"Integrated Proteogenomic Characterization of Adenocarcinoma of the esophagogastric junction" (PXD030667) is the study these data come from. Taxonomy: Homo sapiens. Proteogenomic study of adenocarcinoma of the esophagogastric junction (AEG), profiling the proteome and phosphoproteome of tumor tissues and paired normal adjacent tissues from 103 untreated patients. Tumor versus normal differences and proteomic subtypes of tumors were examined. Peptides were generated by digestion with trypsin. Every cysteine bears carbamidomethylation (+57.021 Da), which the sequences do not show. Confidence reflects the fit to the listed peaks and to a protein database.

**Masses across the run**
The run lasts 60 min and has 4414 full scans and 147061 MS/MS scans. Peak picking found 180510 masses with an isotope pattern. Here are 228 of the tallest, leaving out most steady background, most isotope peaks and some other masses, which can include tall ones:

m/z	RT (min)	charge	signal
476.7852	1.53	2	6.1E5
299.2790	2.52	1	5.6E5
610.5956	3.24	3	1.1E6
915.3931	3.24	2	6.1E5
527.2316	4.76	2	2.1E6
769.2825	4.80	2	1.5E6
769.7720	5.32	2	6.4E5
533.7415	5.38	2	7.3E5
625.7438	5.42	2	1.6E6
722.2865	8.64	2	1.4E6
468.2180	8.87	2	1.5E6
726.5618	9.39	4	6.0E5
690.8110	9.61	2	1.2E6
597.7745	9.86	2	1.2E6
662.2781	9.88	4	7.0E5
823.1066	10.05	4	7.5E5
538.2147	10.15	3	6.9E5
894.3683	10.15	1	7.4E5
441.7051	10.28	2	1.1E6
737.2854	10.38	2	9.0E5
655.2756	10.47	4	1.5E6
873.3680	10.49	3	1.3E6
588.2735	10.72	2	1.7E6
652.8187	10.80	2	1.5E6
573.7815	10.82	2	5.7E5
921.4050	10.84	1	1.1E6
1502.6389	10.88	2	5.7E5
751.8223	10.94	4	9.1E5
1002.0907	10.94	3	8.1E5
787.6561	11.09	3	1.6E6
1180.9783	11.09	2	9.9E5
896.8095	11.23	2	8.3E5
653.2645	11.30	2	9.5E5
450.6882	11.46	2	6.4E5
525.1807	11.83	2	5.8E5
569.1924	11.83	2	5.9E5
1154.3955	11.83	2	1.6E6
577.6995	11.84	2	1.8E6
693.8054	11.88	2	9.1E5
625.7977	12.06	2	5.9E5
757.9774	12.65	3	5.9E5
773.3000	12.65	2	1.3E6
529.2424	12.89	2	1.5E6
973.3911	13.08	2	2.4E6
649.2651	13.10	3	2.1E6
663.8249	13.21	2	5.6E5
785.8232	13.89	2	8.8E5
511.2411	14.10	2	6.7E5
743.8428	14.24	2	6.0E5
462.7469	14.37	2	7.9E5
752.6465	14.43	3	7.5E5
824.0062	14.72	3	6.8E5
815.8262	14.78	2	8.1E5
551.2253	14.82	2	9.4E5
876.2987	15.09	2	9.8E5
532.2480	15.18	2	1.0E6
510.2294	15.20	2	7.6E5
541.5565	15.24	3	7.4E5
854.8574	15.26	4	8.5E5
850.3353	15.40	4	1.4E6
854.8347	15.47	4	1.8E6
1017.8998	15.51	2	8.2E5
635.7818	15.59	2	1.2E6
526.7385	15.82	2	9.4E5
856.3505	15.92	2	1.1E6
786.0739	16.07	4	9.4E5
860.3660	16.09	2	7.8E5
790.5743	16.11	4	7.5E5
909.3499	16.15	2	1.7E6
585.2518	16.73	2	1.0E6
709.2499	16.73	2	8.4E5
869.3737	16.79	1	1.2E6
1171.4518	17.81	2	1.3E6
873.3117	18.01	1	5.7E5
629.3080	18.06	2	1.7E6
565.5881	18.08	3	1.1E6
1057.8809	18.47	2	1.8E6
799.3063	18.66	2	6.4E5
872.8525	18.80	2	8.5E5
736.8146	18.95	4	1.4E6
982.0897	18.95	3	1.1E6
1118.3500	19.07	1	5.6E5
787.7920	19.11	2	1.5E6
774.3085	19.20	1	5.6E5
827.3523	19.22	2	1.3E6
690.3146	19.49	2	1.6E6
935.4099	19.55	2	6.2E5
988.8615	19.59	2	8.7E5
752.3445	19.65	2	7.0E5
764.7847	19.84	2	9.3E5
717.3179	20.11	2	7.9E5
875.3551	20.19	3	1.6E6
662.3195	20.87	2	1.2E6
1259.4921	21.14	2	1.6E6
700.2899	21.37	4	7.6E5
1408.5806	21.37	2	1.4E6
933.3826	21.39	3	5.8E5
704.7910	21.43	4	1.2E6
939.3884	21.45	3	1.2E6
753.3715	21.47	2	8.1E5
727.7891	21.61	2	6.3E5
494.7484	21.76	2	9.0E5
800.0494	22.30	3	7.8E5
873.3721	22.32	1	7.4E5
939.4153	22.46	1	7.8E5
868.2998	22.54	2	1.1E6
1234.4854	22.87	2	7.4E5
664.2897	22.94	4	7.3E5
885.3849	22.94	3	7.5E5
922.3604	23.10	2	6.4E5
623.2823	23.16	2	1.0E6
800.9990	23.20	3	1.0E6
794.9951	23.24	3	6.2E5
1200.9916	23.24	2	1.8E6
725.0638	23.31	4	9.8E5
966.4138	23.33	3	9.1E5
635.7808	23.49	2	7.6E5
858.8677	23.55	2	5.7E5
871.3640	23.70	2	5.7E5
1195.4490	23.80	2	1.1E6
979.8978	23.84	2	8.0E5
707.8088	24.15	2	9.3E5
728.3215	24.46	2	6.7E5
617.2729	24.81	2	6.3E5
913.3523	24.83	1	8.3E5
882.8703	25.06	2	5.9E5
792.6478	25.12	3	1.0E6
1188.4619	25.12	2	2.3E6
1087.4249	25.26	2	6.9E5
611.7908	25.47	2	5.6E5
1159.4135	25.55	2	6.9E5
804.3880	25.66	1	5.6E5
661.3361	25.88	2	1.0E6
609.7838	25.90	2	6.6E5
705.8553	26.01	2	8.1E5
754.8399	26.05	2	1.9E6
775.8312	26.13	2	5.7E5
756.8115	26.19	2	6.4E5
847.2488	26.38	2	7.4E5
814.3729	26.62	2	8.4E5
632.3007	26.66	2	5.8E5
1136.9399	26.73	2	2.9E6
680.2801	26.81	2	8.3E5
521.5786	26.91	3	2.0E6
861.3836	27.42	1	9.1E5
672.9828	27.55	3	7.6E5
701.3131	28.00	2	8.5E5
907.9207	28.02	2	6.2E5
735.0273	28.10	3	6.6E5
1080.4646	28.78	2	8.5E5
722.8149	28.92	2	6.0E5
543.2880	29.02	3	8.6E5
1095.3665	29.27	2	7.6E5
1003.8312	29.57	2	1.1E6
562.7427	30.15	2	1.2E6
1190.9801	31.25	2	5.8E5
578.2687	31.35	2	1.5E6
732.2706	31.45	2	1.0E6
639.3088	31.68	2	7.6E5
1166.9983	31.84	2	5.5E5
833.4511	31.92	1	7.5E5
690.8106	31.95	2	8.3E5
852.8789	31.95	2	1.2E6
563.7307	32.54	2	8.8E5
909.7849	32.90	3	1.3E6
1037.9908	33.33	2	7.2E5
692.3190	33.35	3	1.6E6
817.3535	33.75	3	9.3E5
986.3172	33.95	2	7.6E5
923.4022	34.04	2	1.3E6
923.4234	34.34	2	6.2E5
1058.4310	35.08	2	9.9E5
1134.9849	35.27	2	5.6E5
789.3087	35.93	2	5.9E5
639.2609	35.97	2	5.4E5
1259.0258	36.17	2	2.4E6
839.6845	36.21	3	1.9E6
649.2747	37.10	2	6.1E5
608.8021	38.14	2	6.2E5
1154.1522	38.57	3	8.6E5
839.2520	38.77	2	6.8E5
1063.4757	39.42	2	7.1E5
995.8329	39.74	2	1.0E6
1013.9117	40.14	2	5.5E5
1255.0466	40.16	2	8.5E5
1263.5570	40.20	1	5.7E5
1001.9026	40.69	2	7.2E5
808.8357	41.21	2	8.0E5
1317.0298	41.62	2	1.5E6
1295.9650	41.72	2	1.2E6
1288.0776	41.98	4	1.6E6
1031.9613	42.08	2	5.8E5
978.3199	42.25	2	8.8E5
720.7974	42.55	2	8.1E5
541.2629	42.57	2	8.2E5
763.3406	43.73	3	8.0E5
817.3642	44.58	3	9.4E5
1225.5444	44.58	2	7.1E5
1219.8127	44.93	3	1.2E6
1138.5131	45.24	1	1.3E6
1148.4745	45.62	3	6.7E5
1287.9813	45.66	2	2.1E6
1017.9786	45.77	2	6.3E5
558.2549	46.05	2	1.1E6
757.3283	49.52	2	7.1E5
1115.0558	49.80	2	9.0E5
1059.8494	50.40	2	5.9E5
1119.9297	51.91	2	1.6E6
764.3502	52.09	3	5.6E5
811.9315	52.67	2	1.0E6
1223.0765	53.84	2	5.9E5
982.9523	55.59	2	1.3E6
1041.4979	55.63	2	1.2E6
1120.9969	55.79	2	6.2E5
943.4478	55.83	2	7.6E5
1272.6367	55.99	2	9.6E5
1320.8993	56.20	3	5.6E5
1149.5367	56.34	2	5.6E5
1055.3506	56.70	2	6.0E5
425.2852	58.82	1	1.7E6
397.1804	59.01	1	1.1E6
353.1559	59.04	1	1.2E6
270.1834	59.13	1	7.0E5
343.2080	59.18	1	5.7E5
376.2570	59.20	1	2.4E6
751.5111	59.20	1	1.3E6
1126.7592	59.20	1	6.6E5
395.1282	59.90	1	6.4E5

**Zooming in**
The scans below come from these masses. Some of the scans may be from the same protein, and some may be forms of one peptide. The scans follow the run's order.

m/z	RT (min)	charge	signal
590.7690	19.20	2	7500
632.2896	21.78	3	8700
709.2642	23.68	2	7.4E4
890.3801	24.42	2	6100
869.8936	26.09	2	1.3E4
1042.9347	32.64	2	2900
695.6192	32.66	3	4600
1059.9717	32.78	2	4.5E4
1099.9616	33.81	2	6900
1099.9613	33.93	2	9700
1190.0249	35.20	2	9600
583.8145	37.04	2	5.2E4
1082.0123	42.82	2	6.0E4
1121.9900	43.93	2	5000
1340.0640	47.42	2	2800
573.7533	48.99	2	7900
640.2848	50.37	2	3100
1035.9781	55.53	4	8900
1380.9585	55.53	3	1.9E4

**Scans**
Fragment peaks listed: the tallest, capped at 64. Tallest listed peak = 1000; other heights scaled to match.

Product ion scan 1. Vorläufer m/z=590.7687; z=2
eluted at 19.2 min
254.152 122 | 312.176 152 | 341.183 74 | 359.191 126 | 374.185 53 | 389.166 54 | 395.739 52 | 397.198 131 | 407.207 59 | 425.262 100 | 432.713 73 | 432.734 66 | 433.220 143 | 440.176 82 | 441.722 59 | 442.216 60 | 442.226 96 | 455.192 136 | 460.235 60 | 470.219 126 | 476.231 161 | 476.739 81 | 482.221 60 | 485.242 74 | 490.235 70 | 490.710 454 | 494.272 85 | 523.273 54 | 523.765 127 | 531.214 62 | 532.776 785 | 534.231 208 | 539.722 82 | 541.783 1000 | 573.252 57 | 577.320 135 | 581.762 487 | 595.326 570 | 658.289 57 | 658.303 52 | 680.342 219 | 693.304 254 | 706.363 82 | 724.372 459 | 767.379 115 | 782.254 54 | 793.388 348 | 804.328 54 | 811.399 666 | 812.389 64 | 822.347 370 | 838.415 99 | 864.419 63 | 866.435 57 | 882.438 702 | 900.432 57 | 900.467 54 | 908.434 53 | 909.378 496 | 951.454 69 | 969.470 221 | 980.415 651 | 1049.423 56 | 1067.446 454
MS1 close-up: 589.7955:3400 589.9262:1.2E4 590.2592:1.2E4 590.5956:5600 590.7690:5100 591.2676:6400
Fragment assignments:
| m/z | ion |
|---|---|
| 312.176 | y2 |
| 425.262 | y3 |
| 693.304 | y5 |
| 822.347 | y6 |
| 909.378 | y7 |
| 455.192 | y7^2 |
| 980.415 | y8 |
| 490.710 | y8^2 |
| 1067.446 | y9 |
| 534.231 | y9^2 |
| 359.191 | b4 |
| 595.326 | y5-H3PO4 |
| 724.372 | y6-H3PO4 |
| 804.328 | y6-H2O |
| 811.399 | y7-H3PO4 |
| 882.438 | y8-H3PO4 |
| 441.722 | y8-H3PO4^2 |
| 969.470 | y9-H3PO4 |
| 485.242 | y9-H3PO4^2 |
| 254.152 | b3-H2O |
| 341.183 | b4-H2O |
| 470.219 | b5-H2O |
| 658.303 | b7-H3PO4 |
| 541.783 | precursor-H3PO4^2 |
| 581.762 | precursor-H2O^2 |
| 389.166 | internal ASET |
Best candidate: LSASETS[Phospho]LHR, 0.95
Protein: Early endosome antigen 1 (EEA1, Q15075)

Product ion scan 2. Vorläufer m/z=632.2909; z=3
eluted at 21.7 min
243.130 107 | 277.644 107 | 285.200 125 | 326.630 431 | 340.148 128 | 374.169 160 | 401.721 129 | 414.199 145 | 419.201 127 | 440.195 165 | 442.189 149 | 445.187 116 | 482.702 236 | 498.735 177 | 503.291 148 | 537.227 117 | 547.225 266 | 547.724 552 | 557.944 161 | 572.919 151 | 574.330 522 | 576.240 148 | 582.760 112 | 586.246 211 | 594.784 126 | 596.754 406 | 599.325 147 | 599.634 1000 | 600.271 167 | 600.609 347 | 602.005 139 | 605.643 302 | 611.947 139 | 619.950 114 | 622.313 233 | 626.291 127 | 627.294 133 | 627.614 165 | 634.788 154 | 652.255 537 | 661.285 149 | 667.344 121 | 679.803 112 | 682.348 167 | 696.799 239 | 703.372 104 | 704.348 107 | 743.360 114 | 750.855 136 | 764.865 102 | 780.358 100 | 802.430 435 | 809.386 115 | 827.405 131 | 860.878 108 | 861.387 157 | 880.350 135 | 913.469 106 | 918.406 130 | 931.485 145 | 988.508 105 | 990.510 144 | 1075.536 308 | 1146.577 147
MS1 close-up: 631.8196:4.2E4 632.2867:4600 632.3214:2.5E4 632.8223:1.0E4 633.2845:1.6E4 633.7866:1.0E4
Fragment assignments:
| m/z | ion |
|---|---|
| 503.291 | y4 |
| 574.330 | y5 |
| 703.372 | y6 |
| 802.430 | y7 |
| 401.721 | y7^2 |
| 931.485 | y8 |
| 988.508 | y9 |
| 1075.536 | y10 |
| 1146.577 | y11 |
| 622.313 | y12^2 |
| 537.227 | b4 |
| 652.255 | b5 |
| 326.630 | b5^2 |
| 482.702 | b9^2 |
| 547.225 | b10^2 |
| 596.754 | b11^2 |
| 661.285 | b12^2 |
| 696.799 | b13^2 |
| 860.878 | b16^2 |
| 913.469 | y8-H2O |
| 861.387 | y16-NH3^2 |
| 277.644 | b5-H3PO4^2 |
| 809.386 | b8-H3PO4 |
| 445.187 | b8-H2O^2 |
| 599.634 | precursor-H3PO4^3 |
| 626.291 | precursor-H2O^3 |
| 442.189 | internal PASGE |
Best candidate: RRGS[Phospho]DPASGEVEASQLR, 0.99
Protein: Transmembrane protein 40 (TMEM40, Q8WWA1)

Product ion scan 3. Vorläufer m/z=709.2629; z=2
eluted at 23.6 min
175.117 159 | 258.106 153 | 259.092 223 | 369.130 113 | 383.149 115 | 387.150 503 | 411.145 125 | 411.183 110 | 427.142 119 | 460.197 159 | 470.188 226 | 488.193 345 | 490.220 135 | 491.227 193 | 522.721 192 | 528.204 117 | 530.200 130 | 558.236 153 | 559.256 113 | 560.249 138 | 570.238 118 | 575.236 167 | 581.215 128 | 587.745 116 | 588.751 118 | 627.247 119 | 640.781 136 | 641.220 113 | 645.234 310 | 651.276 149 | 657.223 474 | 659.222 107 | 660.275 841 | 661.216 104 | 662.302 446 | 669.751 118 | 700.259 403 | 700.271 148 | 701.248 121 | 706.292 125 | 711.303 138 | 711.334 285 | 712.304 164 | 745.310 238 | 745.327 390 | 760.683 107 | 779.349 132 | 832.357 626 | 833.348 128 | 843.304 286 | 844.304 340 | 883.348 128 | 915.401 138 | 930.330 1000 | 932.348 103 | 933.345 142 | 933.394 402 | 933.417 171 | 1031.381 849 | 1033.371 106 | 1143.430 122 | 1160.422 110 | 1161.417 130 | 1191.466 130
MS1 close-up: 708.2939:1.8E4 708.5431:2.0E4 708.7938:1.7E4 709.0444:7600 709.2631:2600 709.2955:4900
Fragment assignments:
| m/z | ion |
|---|---|
| 175.117 | y1 |
| 490.220 | y4 |
| 657.223 | y5 |
| 843.304 | y6 |
| 930.330 | y7 |
| 1031.381 | y8 |
| 1160.422 | y9 |
| 645.234 | y10^2 |
| 258.106 | b3 |
| 387.150 | b4 |
| 488.193 | b5 |
| 575.236 | b6 |
| 559.256 | y5-H3PO4 |
| 745.327 | y6-H3PO4 |
| 832.357 | y7-H3PO4 |
| 933.417 | y8-H3PO4 |
| 470.188 | b5-H2O |
| 660.275 | precursor-H3PO4^2 |
| 700.259 | precursor-H2O^2 |
| 259.092 | internal EE |
| 1161.417 | y9 iso1 |
Best candidate: GAEETSWS[Phospho]GEER, 0.99
Protein: Splicing factor, arginine/serine-rich 19 (SCAF1, Q9H7N4)

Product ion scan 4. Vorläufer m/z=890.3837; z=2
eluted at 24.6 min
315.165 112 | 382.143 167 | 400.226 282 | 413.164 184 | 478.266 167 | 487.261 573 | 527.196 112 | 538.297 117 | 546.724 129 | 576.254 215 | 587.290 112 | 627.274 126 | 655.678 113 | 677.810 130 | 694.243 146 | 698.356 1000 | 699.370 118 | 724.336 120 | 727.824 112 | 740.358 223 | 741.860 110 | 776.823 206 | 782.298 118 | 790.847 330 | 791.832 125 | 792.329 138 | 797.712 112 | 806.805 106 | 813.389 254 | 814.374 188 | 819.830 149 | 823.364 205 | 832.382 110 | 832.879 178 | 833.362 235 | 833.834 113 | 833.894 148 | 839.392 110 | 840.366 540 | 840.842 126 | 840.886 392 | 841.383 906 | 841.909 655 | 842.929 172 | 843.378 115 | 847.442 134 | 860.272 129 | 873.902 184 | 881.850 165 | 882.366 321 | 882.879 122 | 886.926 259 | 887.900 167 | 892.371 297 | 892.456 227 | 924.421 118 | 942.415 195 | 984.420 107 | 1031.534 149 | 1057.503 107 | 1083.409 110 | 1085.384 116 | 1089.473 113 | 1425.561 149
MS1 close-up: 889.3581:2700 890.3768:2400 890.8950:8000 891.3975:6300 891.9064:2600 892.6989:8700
Fragment assignments:
| m/z | ion |
|---|---|
| 400.226 | y4 |
| 487.261 | y5 |
| 698.356 | y7 |
| 813.389 | y8 |
| 942.415 | y9 |
| 776.823 | y14^2 |
| 833.834 | y15^2 |
| 924.421 | y9-H2O |
| 727.824 | y14-H3PO4^2 |
| 627.274 | b6-H3PO4 |
| 740.358 | b7-H3PO4 |
| 984.420 | b9-H3PO4 |
| 841.383 | precursor-H3PO4^2 |
| 881.850 | precursor-NH3^2 |
Best candidate: LNQSDS[Phospho]IEDPNSPAGR, 0.70; alternatively LNQS[Phospho]DSIEDPNSPAGR, 0.25
The peaks do not settle the modification site.
Protein: Protein Hook homolog 3 (HOOK3, Q86VS8)

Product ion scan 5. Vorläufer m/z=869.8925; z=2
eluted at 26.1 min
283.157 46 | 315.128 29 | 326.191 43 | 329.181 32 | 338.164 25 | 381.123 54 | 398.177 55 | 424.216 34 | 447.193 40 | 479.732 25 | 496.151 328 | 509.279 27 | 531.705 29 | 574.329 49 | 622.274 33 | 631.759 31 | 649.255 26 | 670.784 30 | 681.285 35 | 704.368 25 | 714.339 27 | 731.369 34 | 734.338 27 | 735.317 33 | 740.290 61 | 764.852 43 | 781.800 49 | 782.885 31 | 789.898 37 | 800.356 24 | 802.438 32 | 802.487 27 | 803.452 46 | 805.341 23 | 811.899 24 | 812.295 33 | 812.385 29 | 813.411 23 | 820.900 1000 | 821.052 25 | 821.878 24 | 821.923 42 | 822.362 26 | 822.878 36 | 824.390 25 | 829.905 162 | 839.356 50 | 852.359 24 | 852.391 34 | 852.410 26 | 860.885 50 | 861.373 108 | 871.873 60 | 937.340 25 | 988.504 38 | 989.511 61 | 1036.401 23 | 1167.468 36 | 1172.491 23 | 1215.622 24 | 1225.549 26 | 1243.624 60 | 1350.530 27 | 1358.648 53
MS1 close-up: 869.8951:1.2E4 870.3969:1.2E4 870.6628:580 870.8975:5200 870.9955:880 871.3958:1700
Compared with scan 2, the neutral mass is about 156.08 Da lighter. Recurring here: scan 2's y5, y7 and y9.
Fragment assignments:
| m/z | ion |
|---|---|
| 574.329 | y5 |
| 802.438 | y7 |
| 988.504 | y9 |
| 1243.624 | y12 |
| 1358.648 | y13 |
| 381.123 | b3 |
| 496.151 | b4 |
| 937.340 | b9 |
| 1036.401 | b10 |
| 714.339 | y14-H3PO4^2 |
| 398.177 | b4-H3PO4 |
| 839.356 | b9-H3PO4 |
| 1225.549 | b13-H3PO4 |
| 820.900 | precursor-H3PO4^2 |
| 860.885 | precursor-H2O^2 |
| 861.373 | precursor-NH3^2 |
| 329.181 | internal SQL |
Best candidate: RGS[Phospho]DPASGEVEASQLR, 0.99
Protein: Transmembrane protein 40 (TMEM40, Q8WWA1)

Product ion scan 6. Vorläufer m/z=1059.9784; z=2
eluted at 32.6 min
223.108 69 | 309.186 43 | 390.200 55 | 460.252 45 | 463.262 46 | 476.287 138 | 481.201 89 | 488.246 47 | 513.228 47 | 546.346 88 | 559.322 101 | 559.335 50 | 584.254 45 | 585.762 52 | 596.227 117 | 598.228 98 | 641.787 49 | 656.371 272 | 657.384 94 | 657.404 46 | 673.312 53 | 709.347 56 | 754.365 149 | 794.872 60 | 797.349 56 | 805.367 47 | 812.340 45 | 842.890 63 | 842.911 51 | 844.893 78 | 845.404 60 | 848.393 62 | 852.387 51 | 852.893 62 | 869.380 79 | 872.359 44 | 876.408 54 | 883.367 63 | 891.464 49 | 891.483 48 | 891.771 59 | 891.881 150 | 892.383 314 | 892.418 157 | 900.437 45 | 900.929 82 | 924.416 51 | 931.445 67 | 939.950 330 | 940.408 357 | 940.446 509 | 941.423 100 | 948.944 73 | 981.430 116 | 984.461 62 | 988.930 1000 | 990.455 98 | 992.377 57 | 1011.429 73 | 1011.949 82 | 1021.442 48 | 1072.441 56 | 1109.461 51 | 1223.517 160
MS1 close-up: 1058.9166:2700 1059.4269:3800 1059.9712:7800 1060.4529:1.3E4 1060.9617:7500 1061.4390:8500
Fragment assignments:
| m/z | ion |
|---|---|
| 481.201 | y4 |
| 596.227 | y5 |
| 924.416 | y8 |
| 1011.429 | y9 |
| 1223.517 | y11 |
| 891.881 | y16^2 |
| 940.408 | y17^2 |
| 988.930 | y18^2 |
| 1109.461 | y10-NH3 |
| 842.890 | y16-H3PO4^2 |
| 883.367 | y16-NH3^2 |
| 939.950 | y18-H3PO4^2 |
| 460.252 | internal PPPPA |
| 476.287 | internal PPPAL |
| 892.383 | y16^2 iso1 |
| 940.446 | y18-H3PO4^2 iso1 |
Best candidate: AAPPPPALT[Phospho]PDSQTVDSSCK, 0.90
Protein: Splicing factor, arginine/serine-rich 19 (SCAF1, Q9H7N4)

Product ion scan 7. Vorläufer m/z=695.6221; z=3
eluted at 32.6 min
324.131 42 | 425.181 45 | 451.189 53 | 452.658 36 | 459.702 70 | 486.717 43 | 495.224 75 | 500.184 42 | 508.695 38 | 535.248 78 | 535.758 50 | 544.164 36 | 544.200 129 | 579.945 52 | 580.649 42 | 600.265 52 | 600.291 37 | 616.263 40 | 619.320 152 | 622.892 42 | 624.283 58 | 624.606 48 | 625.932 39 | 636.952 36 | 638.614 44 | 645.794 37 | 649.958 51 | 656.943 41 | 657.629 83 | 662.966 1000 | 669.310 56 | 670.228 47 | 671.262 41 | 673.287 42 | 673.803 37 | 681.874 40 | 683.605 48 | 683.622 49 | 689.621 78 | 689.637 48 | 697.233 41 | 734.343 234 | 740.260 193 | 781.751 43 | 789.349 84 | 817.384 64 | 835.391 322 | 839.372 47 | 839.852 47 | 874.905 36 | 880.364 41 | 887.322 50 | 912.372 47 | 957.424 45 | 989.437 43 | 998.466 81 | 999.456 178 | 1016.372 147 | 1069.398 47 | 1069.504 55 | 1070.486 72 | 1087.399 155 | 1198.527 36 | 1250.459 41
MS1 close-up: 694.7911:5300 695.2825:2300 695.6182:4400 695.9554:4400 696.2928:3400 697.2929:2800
Fragment assignments:
| m/z | ion |
|---|---|
| 619.320 | y5 |
| 734.343 | y6 |
| 835.391 | y7 |
| 998.466 | y8 |
| 1069.504 | y9 |
| 535.248 | y9^2 |
| 1198.527 | y10 |
| 740.260 | b6 |
| 887.322 | b7 |
| 1016.372 | b8 |
| 508.695 | b8^2 |
| 1087.399 | b9 |
| 544.200 | b9^2 |
| 1250.459 | b10 |
| 817.384 | y7-H2O |
| 789.349 | b7-H3PO4 |
| 459.702 | b8-H3PO4^2 |
| 500.184 | b8-NH3^2 |
| 989.437 | b9-H3PO4 |
| 1069.398 | b9-H2O |
| 495.224 | b9-H3PO4^2 |
| 839.372 | b15-H3PO4^2 |
| 662.966 | precursor-H3PO4^3 |
| 689.621 | precursor-H2O^3 |
| 324.131 | internal DHA |
Best candidate: TDS[Phospho]REAFEAYTDHATYK, 0.75; alternatively T[Phospho]DSREAFEAYTDHATYK, 0.25
The peaks do not settle the modification site.
Protein: Plexin-B2 (PLXNB2, O15031)

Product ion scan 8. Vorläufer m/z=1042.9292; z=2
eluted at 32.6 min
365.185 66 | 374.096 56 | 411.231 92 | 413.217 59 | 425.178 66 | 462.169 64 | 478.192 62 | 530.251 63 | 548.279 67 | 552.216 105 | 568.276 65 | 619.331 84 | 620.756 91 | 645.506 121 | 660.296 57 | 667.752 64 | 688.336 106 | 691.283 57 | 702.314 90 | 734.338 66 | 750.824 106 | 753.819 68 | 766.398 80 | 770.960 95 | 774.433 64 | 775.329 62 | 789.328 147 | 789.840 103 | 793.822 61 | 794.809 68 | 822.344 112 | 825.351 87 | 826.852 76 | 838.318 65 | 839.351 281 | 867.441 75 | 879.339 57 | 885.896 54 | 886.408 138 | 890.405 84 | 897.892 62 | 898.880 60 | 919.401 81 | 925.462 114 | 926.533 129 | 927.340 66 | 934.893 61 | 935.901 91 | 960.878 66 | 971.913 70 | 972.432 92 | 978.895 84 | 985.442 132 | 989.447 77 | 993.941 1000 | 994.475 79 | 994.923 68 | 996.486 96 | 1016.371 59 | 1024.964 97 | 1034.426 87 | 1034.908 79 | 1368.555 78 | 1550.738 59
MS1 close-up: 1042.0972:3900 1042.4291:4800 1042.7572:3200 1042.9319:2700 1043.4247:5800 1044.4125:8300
Fragment assignments:
| m/z | ion |
|---|---|
| 411.231 | y3 |
| 619.331 | y5 |
| 734.338 | y6 |
| 934.893 | y15^2 |
| 1016.371 | b8 |
| 885.896 | y15-H3PO4^2 |
| 989.447 | b9-H3PO4 |
| 667.752 | b11-NH3^2 |
| 1368.555 | b12-H3PO4 |
| 839.351 | b15-H3PO4^2 |
| 879.339 | b15-H2O^2 |
| 960.878 | b16-H2O^2 |
| 993.941 | precursor-H3PO4^2 |
| 1034.426 | precursor-NH3^2 |
| 425.178 | internal TDHA |
Best candidate: TDS[Phospho]REAFEAYTDHATYK, 0.75; alternatively TDSREAFEAYT[Phospho]DHATYK, 0.10
The peaks do not settle the modification site.
Protein: Plexin-B2 (PLXNB2, O15031)

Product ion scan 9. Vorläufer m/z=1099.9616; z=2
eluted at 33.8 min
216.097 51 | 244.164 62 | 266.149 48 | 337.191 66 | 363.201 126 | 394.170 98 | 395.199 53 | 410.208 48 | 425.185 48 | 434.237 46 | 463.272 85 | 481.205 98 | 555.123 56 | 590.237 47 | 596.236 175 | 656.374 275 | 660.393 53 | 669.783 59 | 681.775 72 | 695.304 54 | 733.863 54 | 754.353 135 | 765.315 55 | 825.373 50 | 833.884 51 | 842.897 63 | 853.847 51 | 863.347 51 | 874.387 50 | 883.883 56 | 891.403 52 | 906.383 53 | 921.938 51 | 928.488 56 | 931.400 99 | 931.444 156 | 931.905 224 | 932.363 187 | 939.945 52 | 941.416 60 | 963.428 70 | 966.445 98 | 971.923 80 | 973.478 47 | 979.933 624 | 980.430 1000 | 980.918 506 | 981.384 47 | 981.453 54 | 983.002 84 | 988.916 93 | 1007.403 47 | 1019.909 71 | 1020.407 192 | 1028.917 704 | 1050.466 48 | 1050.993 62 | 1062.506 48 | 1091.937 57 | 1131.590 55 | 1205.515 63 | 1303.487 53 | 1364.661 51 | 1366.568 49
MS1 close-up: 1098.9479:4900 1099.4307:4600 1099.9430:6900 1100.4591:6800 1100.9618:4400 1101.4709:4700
Relative to scan 6, this peptide measures about 79.97 Da heavier. The peaks in common include scan 6's y4 and y5. Shifted by that mass, divided by the ion's charge: scan 6's y11 to 1303.487, y18^2 to 1028.917.
Fragment assignments:
| m/z | ion |
|---|---|
| 394.170 | y3 |
| 481.205 | y4 |
| 596.236 | y5 |
| 695.304 | y6 |
| 1303.487 | y11 |
| 1028.917 | y18^2 |
| 337.191 | b4 |
| 434.237 | b5 |
| 906.383 | y8-H2O |
| 1205.515 | y11-H3PO4 |
| 931.400 | y17-H3PO4^2 |
| 979.933 | y18-H3PO4^2 |
| 1019.909 | y18-H2O^2 |
| 1020.407 | y18-NH3^2 |
| 266.149 | internal APP |
| 363.201 | internal APPP |
| 980.430 | y18-H3PO4^2 iso1 |
Best candidate: AAPPPPALT[Phospho]PDS[Phospho]QTVDSSCK, 0.60; alternatively AAPPPPALT[Phospho]PDSQT[Phospho]VDSSCK, 0.30
The peaks do not settle the modification site.
Protein: Splicing factor, arginine/serine-rich 19 (SCAF1, Q9H7N4)

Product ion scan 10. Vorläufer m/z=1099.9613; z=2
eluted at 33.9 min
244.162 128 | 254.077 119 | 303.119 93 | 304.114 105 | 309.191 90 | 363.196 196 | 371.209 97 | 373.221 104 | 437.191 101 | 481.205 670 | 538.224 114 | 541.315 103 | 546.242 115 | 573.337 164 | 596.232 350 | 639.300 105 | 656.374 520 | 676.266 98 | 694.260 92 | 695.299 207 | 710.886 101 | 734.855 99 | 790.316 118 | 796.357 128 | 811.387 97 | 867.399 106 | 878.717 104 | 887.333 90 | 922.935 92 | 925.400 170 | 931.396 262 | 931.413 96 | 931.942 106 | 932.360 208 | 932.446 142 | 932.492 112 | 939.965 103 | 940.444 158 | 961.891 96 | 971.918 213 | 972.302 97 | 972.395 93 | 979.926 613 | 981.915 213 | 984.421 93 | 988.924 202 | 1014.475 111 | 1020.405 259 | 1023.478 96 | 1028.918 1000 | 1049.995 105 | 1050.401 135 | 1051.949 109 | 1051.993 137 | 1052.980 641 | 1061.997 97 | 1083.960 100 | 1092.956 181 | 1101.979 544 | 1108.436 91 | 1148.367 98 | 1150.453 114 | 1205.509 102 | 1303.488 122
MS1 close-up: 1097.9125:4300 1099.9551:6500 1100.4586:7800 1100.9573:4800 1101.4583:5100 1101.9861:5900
Relative to scan 6, this peptide measures about 79.97 Da heavier. Shared peaks include scan 6's y4 and y5. Shifted by that mass, divided by the ion's charge: scan 6's y11 to 1303.488, y18^2 to 1028.918.
Fragment assignments:
| m/z | ion |
|---|---|
| 481.205 | y4 |
| 596.232 | y5 |
| 695.299 | y6 |
| 796.357 | y7 |
| 1303.488 | y11 |
| 1028.918 | y18^2 |
| 1108.436 | y10-H3PO4 |
| 1205.509 | y11-H3PO4 |
| 931.413 | y17-H3PO4^2 |
| 979.926 | y18-H3PO4^2 |
| 1020.405 | y18-NH3^2 |
| 573.337 | internal PPPPAL |
Best candidate: AAPPPPALT[Phospho]PDS[Phospho]QTVDSSCK, 0.85
Protein: Splicing factor, arginine/serine-rich 19 (SCAF1, Q9H7N4)

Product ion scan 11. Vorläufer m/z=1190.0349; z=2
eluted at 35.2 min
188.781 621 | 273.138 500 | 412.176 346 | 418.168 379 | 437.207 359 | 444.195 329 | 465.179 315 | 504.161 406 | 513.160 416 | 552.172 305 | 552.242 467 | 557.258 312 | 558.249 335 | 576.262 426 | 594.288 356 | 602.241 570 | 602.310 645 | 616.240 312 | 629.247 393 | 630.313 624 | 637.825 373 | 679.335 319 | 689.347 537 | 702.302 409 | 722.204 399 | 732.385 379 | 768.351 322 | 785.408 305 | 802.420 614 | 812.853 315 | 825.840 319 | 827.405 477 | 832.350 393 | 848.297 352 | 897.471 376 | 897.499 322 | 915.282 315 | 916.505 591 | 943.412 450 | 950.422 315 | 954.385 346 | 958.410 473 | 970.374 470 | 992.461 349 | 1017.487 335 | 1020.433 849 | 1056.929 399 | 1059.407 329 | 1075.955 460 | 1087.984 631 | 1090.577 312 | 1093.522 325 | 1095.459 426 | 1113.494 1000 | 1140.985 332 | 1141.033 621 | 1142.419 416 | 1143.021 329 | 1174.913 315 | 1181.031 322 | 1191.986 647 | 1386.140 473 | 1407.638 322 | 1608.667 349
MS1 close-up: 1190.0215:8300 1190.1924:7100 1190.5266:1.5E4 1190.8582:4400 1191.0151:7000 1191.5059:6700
Fragment assignments:
| m/z | ion |
|---|---|
| 602.310 | b7 |
| 689.347 | b8 |
| 802.420 | b9 |
| 897.499 | b10-H2O |
| 1141.033 | precursor-H3PO4^2 |
| 1181.031 | precursor-H2O^2 |
Best candidate: IISGSSGSLLSSGSQESDSS[Phospho]QSAK, 0.20; alternatively IISGSSGSLLSSGSQESDSSQS[Phospho]AK, 0.15; alternatively IISGSSGSLLSSGSQESDS[Phospho]SQSAK, 0.10; alternatively IISGSSGSLLSSGSQES[Phospho]DSSQSAK, 0.10
The peaks do not settle the modification site.
Protein: FERM domain-containing protein 4A (FRMD4A, Q9P2Q2), if the peptide is right

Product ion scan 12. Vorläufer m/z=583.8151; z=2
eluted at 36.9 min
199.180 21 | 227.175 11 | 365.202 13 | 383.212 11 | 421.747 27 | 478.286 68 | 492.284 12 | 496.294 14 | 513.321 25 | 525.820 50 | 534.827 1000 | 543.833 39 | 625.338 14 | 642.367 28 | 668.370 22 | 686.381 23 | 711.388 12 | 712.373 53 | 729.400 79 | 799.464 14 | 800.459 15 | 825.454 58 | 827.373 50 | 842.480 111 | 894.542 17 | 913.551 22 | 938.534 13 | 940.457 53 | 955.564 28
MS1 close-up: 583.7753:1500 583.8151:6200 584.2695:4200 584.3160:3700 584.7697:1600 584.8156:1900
Fragment assignments: none
Best candidate: unknown

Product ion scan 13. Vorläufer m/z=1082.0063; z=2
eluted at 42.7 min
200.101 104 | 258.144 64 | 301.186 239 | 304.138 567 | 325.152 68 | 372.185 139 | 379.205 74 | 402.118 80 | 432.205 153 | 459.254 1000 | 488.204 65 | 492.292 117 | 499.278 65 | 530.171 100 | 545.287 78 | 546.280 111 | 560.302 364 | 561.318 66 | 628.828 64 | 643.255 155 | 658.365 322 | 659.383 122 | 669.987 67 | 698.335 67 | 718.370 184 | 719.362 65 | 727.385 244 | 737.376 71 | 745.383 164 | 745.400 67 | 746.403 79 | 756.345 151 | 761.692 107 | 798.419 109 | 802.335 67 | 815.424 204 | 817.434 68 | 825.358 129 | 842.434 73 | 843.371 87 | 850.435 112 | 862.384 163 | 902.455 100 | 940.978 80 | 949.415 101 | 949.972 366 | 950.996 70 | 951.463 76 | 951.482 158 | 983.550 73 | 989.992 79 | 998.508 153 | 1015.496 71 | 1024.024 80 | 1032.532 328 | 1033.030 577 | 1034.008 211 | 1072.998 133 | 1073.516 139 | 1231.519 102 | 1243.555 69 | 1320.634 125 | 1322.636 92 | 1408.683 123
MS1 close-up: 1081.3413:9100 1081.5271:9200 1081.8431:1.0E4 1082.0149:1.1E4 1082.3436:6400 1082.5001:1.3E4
Fragment assignments:
| m/z | ion |
|---|---|
| 459.254 | y4 |
| 560.302 | y5 |
| 718.370 | y7 |
| 815.424 | y8 |
| 902.455 | y9 |
| 1320.634 | y13 |
| 817.434 | y16^2 |
| 949.972 | y18^2 |
| 998.508 | y19^2 |
| 402.118 | b3 |
| 530.171 | b4 |
| 643.255 | b5 |
| 756.345 | b6 |
| 843.371 | b7 |
| 258.144 | y2-NH3 |
| 940.978 | y18-H2O^2 |
| 989.992 | y19-NH3^2 |
| 304.138 | b3-H3PO4 |
| 432.205 | b4-H3PO4 |
| 545.287 | b5-H3PO4 |
| 658.365 | b6-H3PO4 |
| 745.400 | b7-H3PO4 |
| 825.358 | b7-H2O |
| 1243.555 | b11-H2O |
| 1033.030 | precursor-H3PO4^2 |
| 1072.998 | precursor-H2O^2 |
| 379.205 | internal HQL |
| 492.292 | internal HQLL |
Best candidate: S[Phospho]PHQLLSPSSFSPSATPSQK, 0.99
Protein: DNA polymerase alpha subunit B (POLA2, Q14181)

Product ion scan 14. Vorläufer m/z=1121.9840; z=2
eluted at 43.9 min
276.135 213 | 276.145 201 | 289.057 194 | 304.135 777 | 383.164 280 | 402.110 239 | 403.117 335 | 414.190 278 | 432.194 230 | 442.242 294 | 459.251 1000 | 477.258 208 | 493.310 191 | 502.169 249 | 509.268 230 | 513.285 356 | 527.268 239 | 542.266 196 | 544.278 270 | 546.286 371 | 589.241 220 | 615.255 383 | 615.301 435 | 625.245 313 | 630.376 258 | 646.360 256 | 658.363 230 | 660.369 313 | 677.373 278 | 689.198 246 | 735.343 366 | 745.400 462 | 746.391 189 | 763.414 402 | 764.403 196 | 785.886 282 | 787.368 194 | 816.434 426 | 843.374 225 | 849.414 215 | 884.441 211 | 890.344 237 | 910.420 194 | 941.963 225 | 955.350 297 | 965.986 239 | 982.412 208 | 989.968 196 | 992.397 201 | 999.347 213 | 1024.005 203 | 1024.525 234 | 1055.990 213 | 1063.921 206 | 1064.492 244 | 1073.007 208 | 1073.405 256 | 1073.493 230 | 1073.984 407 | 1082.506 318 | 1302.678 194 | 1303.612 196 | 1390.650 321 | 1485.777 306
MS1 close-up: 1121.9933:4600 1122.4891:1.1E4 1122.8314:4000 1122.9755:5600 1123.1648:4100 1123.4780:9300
Fragment assignments:
| m/z | ion |
|---|---|
| 459.251 | y4 |
| 982.412 | y9 |
| 989.968 | y18^2 |
| 402.110 | b3 |
| 843.374 | b7 |
| 884.441 | y9-H3PO4 |
| 304.135 | b3-H3PO4 |
| 432.194 | b4-H3PO4 |
| 625.245 | b5-H2O |
| 658.363 | b6-H3PO4 |
| 745.400 | b7-H3PO4 |
| 1073.007 | precursor-H3PO4^2 |
Best candidate: S[Phospho]PHQLLSPSSFSPSAT[Phospho]PSQK, 0.50; alternatively S[Phospho]PHQLLSPSSFSPS[Phospho]ATPSQK, 0.25; alternatively S[Phospho]PHQLLSPSSFS[Phospho]PSATPSQK, 0.15
The peaks do not settle the modification site.
Protein: DNA polymerase alpha subunit B (POLA2, Q14181)

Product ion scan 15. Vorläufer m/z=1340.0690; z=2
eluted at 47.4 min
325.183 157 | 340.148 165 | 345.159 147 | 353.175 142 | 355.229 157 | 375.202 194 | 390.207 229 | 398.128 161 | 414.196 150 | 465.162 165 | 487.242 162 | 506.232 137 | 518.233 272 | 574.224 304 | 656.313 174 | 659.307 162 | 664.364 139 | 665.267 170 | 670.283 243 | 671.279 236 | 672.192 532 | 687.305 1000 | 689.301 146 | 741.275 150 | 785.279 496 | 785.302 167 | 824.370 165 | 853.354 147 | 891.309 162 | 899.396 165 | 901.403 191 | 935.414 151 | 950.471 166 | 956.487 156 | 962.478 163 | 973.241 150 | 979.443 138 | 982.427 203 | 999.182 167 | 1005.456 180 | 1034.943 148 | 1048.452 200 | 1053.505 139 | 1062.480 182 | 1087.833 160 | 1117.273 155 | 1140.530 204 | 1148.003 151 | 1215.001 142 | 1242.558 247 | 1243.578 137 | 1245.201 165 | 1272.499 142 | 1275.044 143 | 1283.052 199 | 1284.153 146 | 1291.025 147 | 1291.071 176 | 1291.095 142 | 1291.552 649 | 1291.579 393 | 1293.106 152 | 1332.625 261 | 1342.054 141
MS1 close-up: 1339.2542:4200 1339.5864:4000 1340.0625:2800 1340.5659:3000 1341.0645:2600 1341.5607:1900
Fragment assignments:
| m/z | ion |
|---|---|
| 899.396 | y16^2 |
| 672.192 | b6 |
| 785.279 | b7 |
| 901.403 | y9-NH3 |
| 345.159 | b4-H3PO4 |
| 574.224 | b6-H3PO4 |
| 687.305 | b7-H3PO4 |
| 1291.071 | precursor-H3PO4^2 |
| 414.196 | internal ADNI |
| 1291.579 | precursor-H3PO4^2 iso1 |
Best candidate: FGS[Phospho]ADNIPNLKDS[Phospho]LEEGQVDDAGK, 0.60
Protein: Transmembrane and coiled-coil domains protein 1 (TMCC1, O94876), if the peptide is right

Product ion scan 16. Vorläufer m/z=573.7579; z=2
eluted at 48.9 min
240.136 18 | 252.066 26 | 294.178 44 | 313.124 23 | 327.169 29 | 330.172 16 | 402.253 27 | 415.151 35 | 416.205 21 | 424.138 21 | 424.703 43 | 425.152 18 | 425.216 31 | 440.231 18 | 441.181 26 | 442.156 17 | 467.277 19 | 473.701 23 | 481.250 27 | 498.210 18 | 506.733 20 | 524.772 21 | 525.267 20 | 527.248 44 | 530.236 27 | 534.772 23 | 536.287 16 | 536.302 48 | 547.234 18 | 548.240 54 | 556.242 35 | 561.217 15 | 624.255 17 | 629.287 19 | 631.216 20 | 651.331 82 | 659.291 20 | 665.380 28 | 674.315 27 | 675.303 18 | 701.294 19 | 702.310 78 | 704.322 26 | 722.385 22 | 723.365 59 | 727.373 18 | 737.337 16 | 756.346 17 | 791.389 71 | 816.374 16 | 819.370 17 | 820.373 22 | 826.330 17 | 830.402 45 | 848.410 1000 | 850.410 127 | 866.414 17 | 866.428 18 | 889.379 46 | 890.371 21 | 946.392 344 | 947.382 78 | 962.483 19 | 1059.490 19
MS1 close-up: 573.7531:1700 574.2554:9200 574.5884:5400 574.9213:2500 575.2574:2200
Fragment assignments:
| m/z | ion |
|---|---|
| 294.178 | y2 |
| 536.302 | y4 |
| 651.331 | y5 |
| 722.385 | y6 |
| 889.379 | y7 |
| 946.392 | y8 |
| 473.701 | y8^2 |
| 1059.490 | y9 |
| 530.236 | y9^2 |
| 791.389 | y7-H3PO4 |
| 848.410 | y8-H3PO4 |
| 424.703 | y8-H3PO4^2 |
| 481.250 | y9-H3PO4^2 |
| 240.136 | b3-H2O |
| 327.169 | b4-H3PO4 |
| 524.772 | precursor-H3PO4^2 |
Best candidate: SLGS[Phospho]ADELFK, 0.99
Protein: Early endosome antigen 1 (EEA1, Q15075)

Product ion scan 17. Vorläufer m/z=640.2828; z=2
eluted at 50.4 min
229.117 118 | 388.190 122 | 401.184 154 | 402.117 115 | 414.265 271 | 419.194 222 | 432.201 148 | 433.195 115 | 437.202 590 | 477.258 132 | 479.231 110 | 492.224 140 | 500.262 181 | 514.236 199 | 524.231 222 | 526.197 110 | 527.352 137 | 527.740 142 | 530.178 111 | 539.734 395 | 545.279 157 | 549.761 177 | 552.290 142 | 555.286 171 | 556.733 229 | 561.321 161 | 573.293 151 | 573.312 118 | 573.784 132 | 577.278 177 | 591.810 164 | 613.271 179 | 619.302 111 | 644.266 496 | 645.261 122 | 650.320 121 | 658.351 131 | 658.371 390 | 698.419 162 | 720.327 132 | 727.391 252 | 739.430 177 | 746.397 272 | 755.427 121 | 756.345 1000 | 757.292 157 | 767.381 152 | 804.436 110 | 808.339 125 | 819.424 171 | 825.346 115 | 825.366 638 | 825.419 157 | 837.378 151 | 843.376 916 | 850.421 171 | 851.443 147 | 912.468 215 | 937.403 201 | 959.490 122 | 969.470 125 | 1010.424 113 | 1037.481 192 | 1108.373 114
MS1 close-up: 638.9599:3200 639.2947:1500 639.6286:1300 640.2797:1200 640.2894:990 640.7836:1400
Compared with scan 13, this peptide measures about 883.45 Da lighter. Shared peaks include scan 13's b3, b4, b6 and b7.
Fragment assignments:
| m/z | ion |
|---|---|
| 437.202 | y4 |
| 524.231 | y5 |
| 402.117 | b3 |
| 530.178 | b4 |
| 756.345 | b6 |
| 843.376 | b7 |
| 514.236 | b9^2 |
| 419.194 | y4-H2O |
| 619.302 | y6-H2O |
| 432.201 | b4-H3PO4 |
| 545.279 | b5-H3PO4 |
| 658.371 | b6-H3PO4 |
| 825.366 | b7-H2O |
| 1010.424 | b9-NH3 |
Best candidate: S[Phospho]PHQLLSPSSF, 0.99
Protein: DNA polymerase alpha subunit B (POLA2, Q14181)

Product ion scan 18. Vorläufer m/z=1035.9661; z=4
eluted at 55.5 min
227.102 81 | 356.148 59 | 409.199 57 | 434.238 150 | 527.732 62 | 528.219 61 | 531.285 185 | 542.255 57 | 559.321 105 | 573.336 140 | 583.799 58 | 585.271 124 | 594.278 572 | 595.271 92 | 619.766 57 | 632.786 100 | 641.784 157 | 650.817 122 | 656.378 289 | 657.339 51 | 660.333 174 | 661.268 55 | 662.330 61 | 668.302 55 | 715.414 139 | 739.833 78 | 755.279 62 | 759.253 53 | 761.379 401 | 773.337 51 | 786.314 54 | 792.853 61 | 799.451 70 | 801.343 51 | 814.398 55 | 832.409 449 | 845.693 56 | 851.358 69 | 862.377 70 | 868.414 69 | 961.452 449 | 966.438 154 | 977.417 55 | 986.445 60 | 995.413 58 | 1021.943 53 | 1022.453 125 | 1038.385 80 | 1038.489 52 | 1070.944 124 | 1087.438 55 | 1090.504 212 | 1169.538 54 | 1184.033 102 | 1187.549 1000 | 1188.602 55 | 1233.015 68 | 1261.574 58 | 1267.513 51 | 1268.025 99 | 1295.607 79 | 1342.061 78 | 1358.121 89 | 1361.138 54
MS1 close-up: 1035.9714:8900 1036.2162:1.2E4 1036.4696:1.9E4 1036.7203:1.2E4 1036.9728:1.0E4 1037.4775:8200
Fragment assignments:
| m/z | ion |
|---|---|
| 660.333 | y6 |
| 761.379 | y7 |
| 832.409 | y8 |
| 961.452 | y9 |
| 1090.504 | y10 |
| 1187.549 | y11 |
| 594.278 | y11^2 |
| 650.817 | y12^2 |
| 434.238 | b5 |
| 531.285 | b6 |
| 715.414 | b8 |
| 814.398 | y8-H2O |
| 1169.538 | y11-H2O |
| 585.271 | y11-H2O^2 |
| 227.102 | internal PE |
| 573.336 | internal PPPPAL |
Best candidate: AAPPPPALT[Phospho]PDSQTVDSSCKT[Phospho]PEVSFLPEEATEEAGVR, 0.10; alternatively AAPPPPALT[Phospho]PDSQTVDS[Phospho]SCKTPEVSFLPEEATEEAGVR, 0.10; alternatively AAPPPPALT[Phospho]PDS[Phospho]QTVDSSCKTPEVSFLPEEATEEAGVR, 0.10; alternatively AAPPPPALT[Phospho]PDSQTVDSS[Phospho]CKTPEVSFLPEEATEEAGVR, 0.05
The peaks do not settle the modification site.
Protein: Splicing factor, arginine/serine-rich 19 (SCAF1, Q9H7N4), if the peptide is right

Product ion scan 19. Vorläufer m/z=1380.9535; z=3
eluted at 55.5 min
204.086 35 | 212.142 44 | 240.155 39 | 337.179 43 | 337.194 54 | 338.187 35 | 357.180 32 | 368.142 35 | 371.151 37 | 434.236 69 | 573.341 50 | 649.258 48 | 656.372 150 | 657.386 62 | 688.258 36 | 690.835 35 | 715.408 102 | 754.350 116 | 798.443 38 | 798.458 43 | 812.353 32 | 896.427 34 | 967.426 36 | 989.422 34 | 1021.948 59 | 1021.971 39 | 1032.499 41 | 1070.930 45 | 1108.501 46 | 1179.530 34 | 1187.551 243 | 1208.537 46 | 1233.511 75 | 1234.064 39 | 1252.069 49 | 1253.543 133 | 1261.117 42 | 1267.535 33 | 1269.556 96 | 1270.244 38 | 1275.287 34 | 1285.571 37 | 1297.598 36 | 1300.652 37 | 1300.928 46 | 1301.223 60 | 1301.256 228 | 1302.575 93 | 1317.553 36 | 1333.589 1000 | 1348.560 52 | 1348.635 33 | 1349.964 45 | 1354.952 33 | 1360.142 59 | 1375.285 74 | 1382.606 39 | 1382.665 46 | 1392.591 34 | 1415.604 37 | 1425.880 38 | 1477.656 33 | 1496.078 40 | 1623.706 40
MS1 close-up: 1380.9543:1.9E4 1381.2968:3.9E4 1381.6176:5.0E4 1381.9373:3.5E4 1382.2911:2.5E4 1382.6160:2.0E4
Fragment assignments:
| m/z | ion |
|---|---|
| 1187.551 | y11 |
| 1300.652 | y12 |
| 1208.537 | y21^2 |
| 1252.069 | y22^2 |
| 1333.589 | y36^3 |
| 337.194 | b4 |
| 434.236 | b5 |
| 715.408 | b8 |
| 896.427 | b9 |
| 1108.501 | b11 |
| 1477.656 | b27^2 |
| 798.458 | b9-H3PO4 |
| 212.142 | a3 |
| 1375.285 | precursor-NH3^3 |
Best candidate: AAPPPPALT[Phospho]PDSQTVDSSCKTPEVS[Phospho]FLPEEATEEAGVR, 0.25; alternatively AAPPPPALT[Phospho]PDSQTVDSSCKT[Phospho]PEVSFLPEEATEEAGVR, 0.15; alternatively AAPPPPALT[Phospho]PDSQTVDSS[Phospho]CKTPEVSFLPEEATEEAGVR, 0.05
The peaks do not settle the modification site.
Protein: Splicing factor, arginine/serine-rich 19 (SCAF1, Q9H7N4), if the peptide is right

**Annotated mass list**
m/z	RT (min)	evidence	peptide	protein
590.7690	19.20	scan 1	LSASETS[Phospho]LHR	EEA1
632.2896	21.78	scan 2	RRGS[Phospho]DPASGEVEASQLR	TMEM40
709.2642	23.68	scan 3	GAEETSWS[Phospho]GEER	SCAF1
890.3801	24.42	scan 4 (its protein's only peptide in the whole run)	LNQSDS[Phospho]IEDPNSPAGR (site uncertain)	HOOK3 (rests on one peptide)
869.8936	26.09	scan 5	RGS[Phospho]DPASGEVEASQLR	TMEM40
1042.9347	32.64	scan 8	TDS[Phospho]REAFEAYTDHATYK (site uncertain)	PLXNB2
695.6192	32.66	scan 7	TDS[Phospho]REAFEAYTDHATYK (site uncertain)	PLXNB2
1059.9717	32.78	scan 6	AAPPPPALT[Phospho]PDSQTVDSSCK	SCAF1
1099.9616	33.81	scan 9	AAPPPPALT[Phospho]PDS[Phospho]QTVDSSCK (site uncertain)	SCAF1
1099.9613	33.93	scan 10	AAPPPPALT[Phospho]PDS[Phospho]QTVDSSCK	SCAF1
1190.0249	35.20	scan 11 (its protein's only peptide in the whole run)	IISGSSGSLLSSGSQESDSS[Phospho]QSAK (only a guess)	FRMD4A, if the peptide is right (rests on one peptide)
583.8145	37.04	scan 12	no label	-
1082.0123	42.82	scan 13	S[Phospho]PHQLLSPSSFSPSATPSQK	POLA2
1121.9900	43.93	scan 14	S[Phospho]PHQLLSPSSFSPSAT[Phospho]PSQK (site uncertain)	POLA2
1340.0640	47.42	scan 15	FGS[Phospho]ADNIPNLKDS[Phospho]LEEGQVDDAGK (uncertain)	TMCC1, if the peptide is right
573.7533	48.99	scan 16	SLGS[Phospho]ADELFK	EEA1
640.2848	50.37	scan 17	S[Phospho]PHQLLSPSSF	POLA2
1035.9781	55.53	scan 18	AAPPPPALT[Phospho]PDSQTVDSSCKT[Phospho]PEVSFLPEEATEEAGVR (only a guess)	SCAF1, if the peptide is right
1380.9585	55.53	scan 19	AAPPPPALT[Phospho]PDSQTVDSSCKTPEVS[Phospho]FLPEEATEEAGVR (only a guess)	SCAF1, if the peptide is right

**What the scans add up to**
- Scans 1 and 16: 2 peptides of Early endosome antigen 1 (EEA1, Q15075). These scans cover residues 49-58 and 353-362 of its 1411 residues.
- Scans 2 and 5: 2 peptides of Transmembrane protein 40 (TMEM40, Q8WWA1). These scans cover residues 134-150 of its 233 residues.
- Scans 3, 6, 9 and 10: 2 peptides of Splicing factor, arginine/serine-rich 19 (SCAF1, Q9H7N4). These scans cover residues 958-969 and 981-1000 of its 1312 residues. Scans 18 and 19 may belong here too.
- Scans 13, 14 and 17: 2 peptides of DNA polymerase alpha subunit B (POLA2, Q14181). These scans cover residues 141-160 of its 598 residues.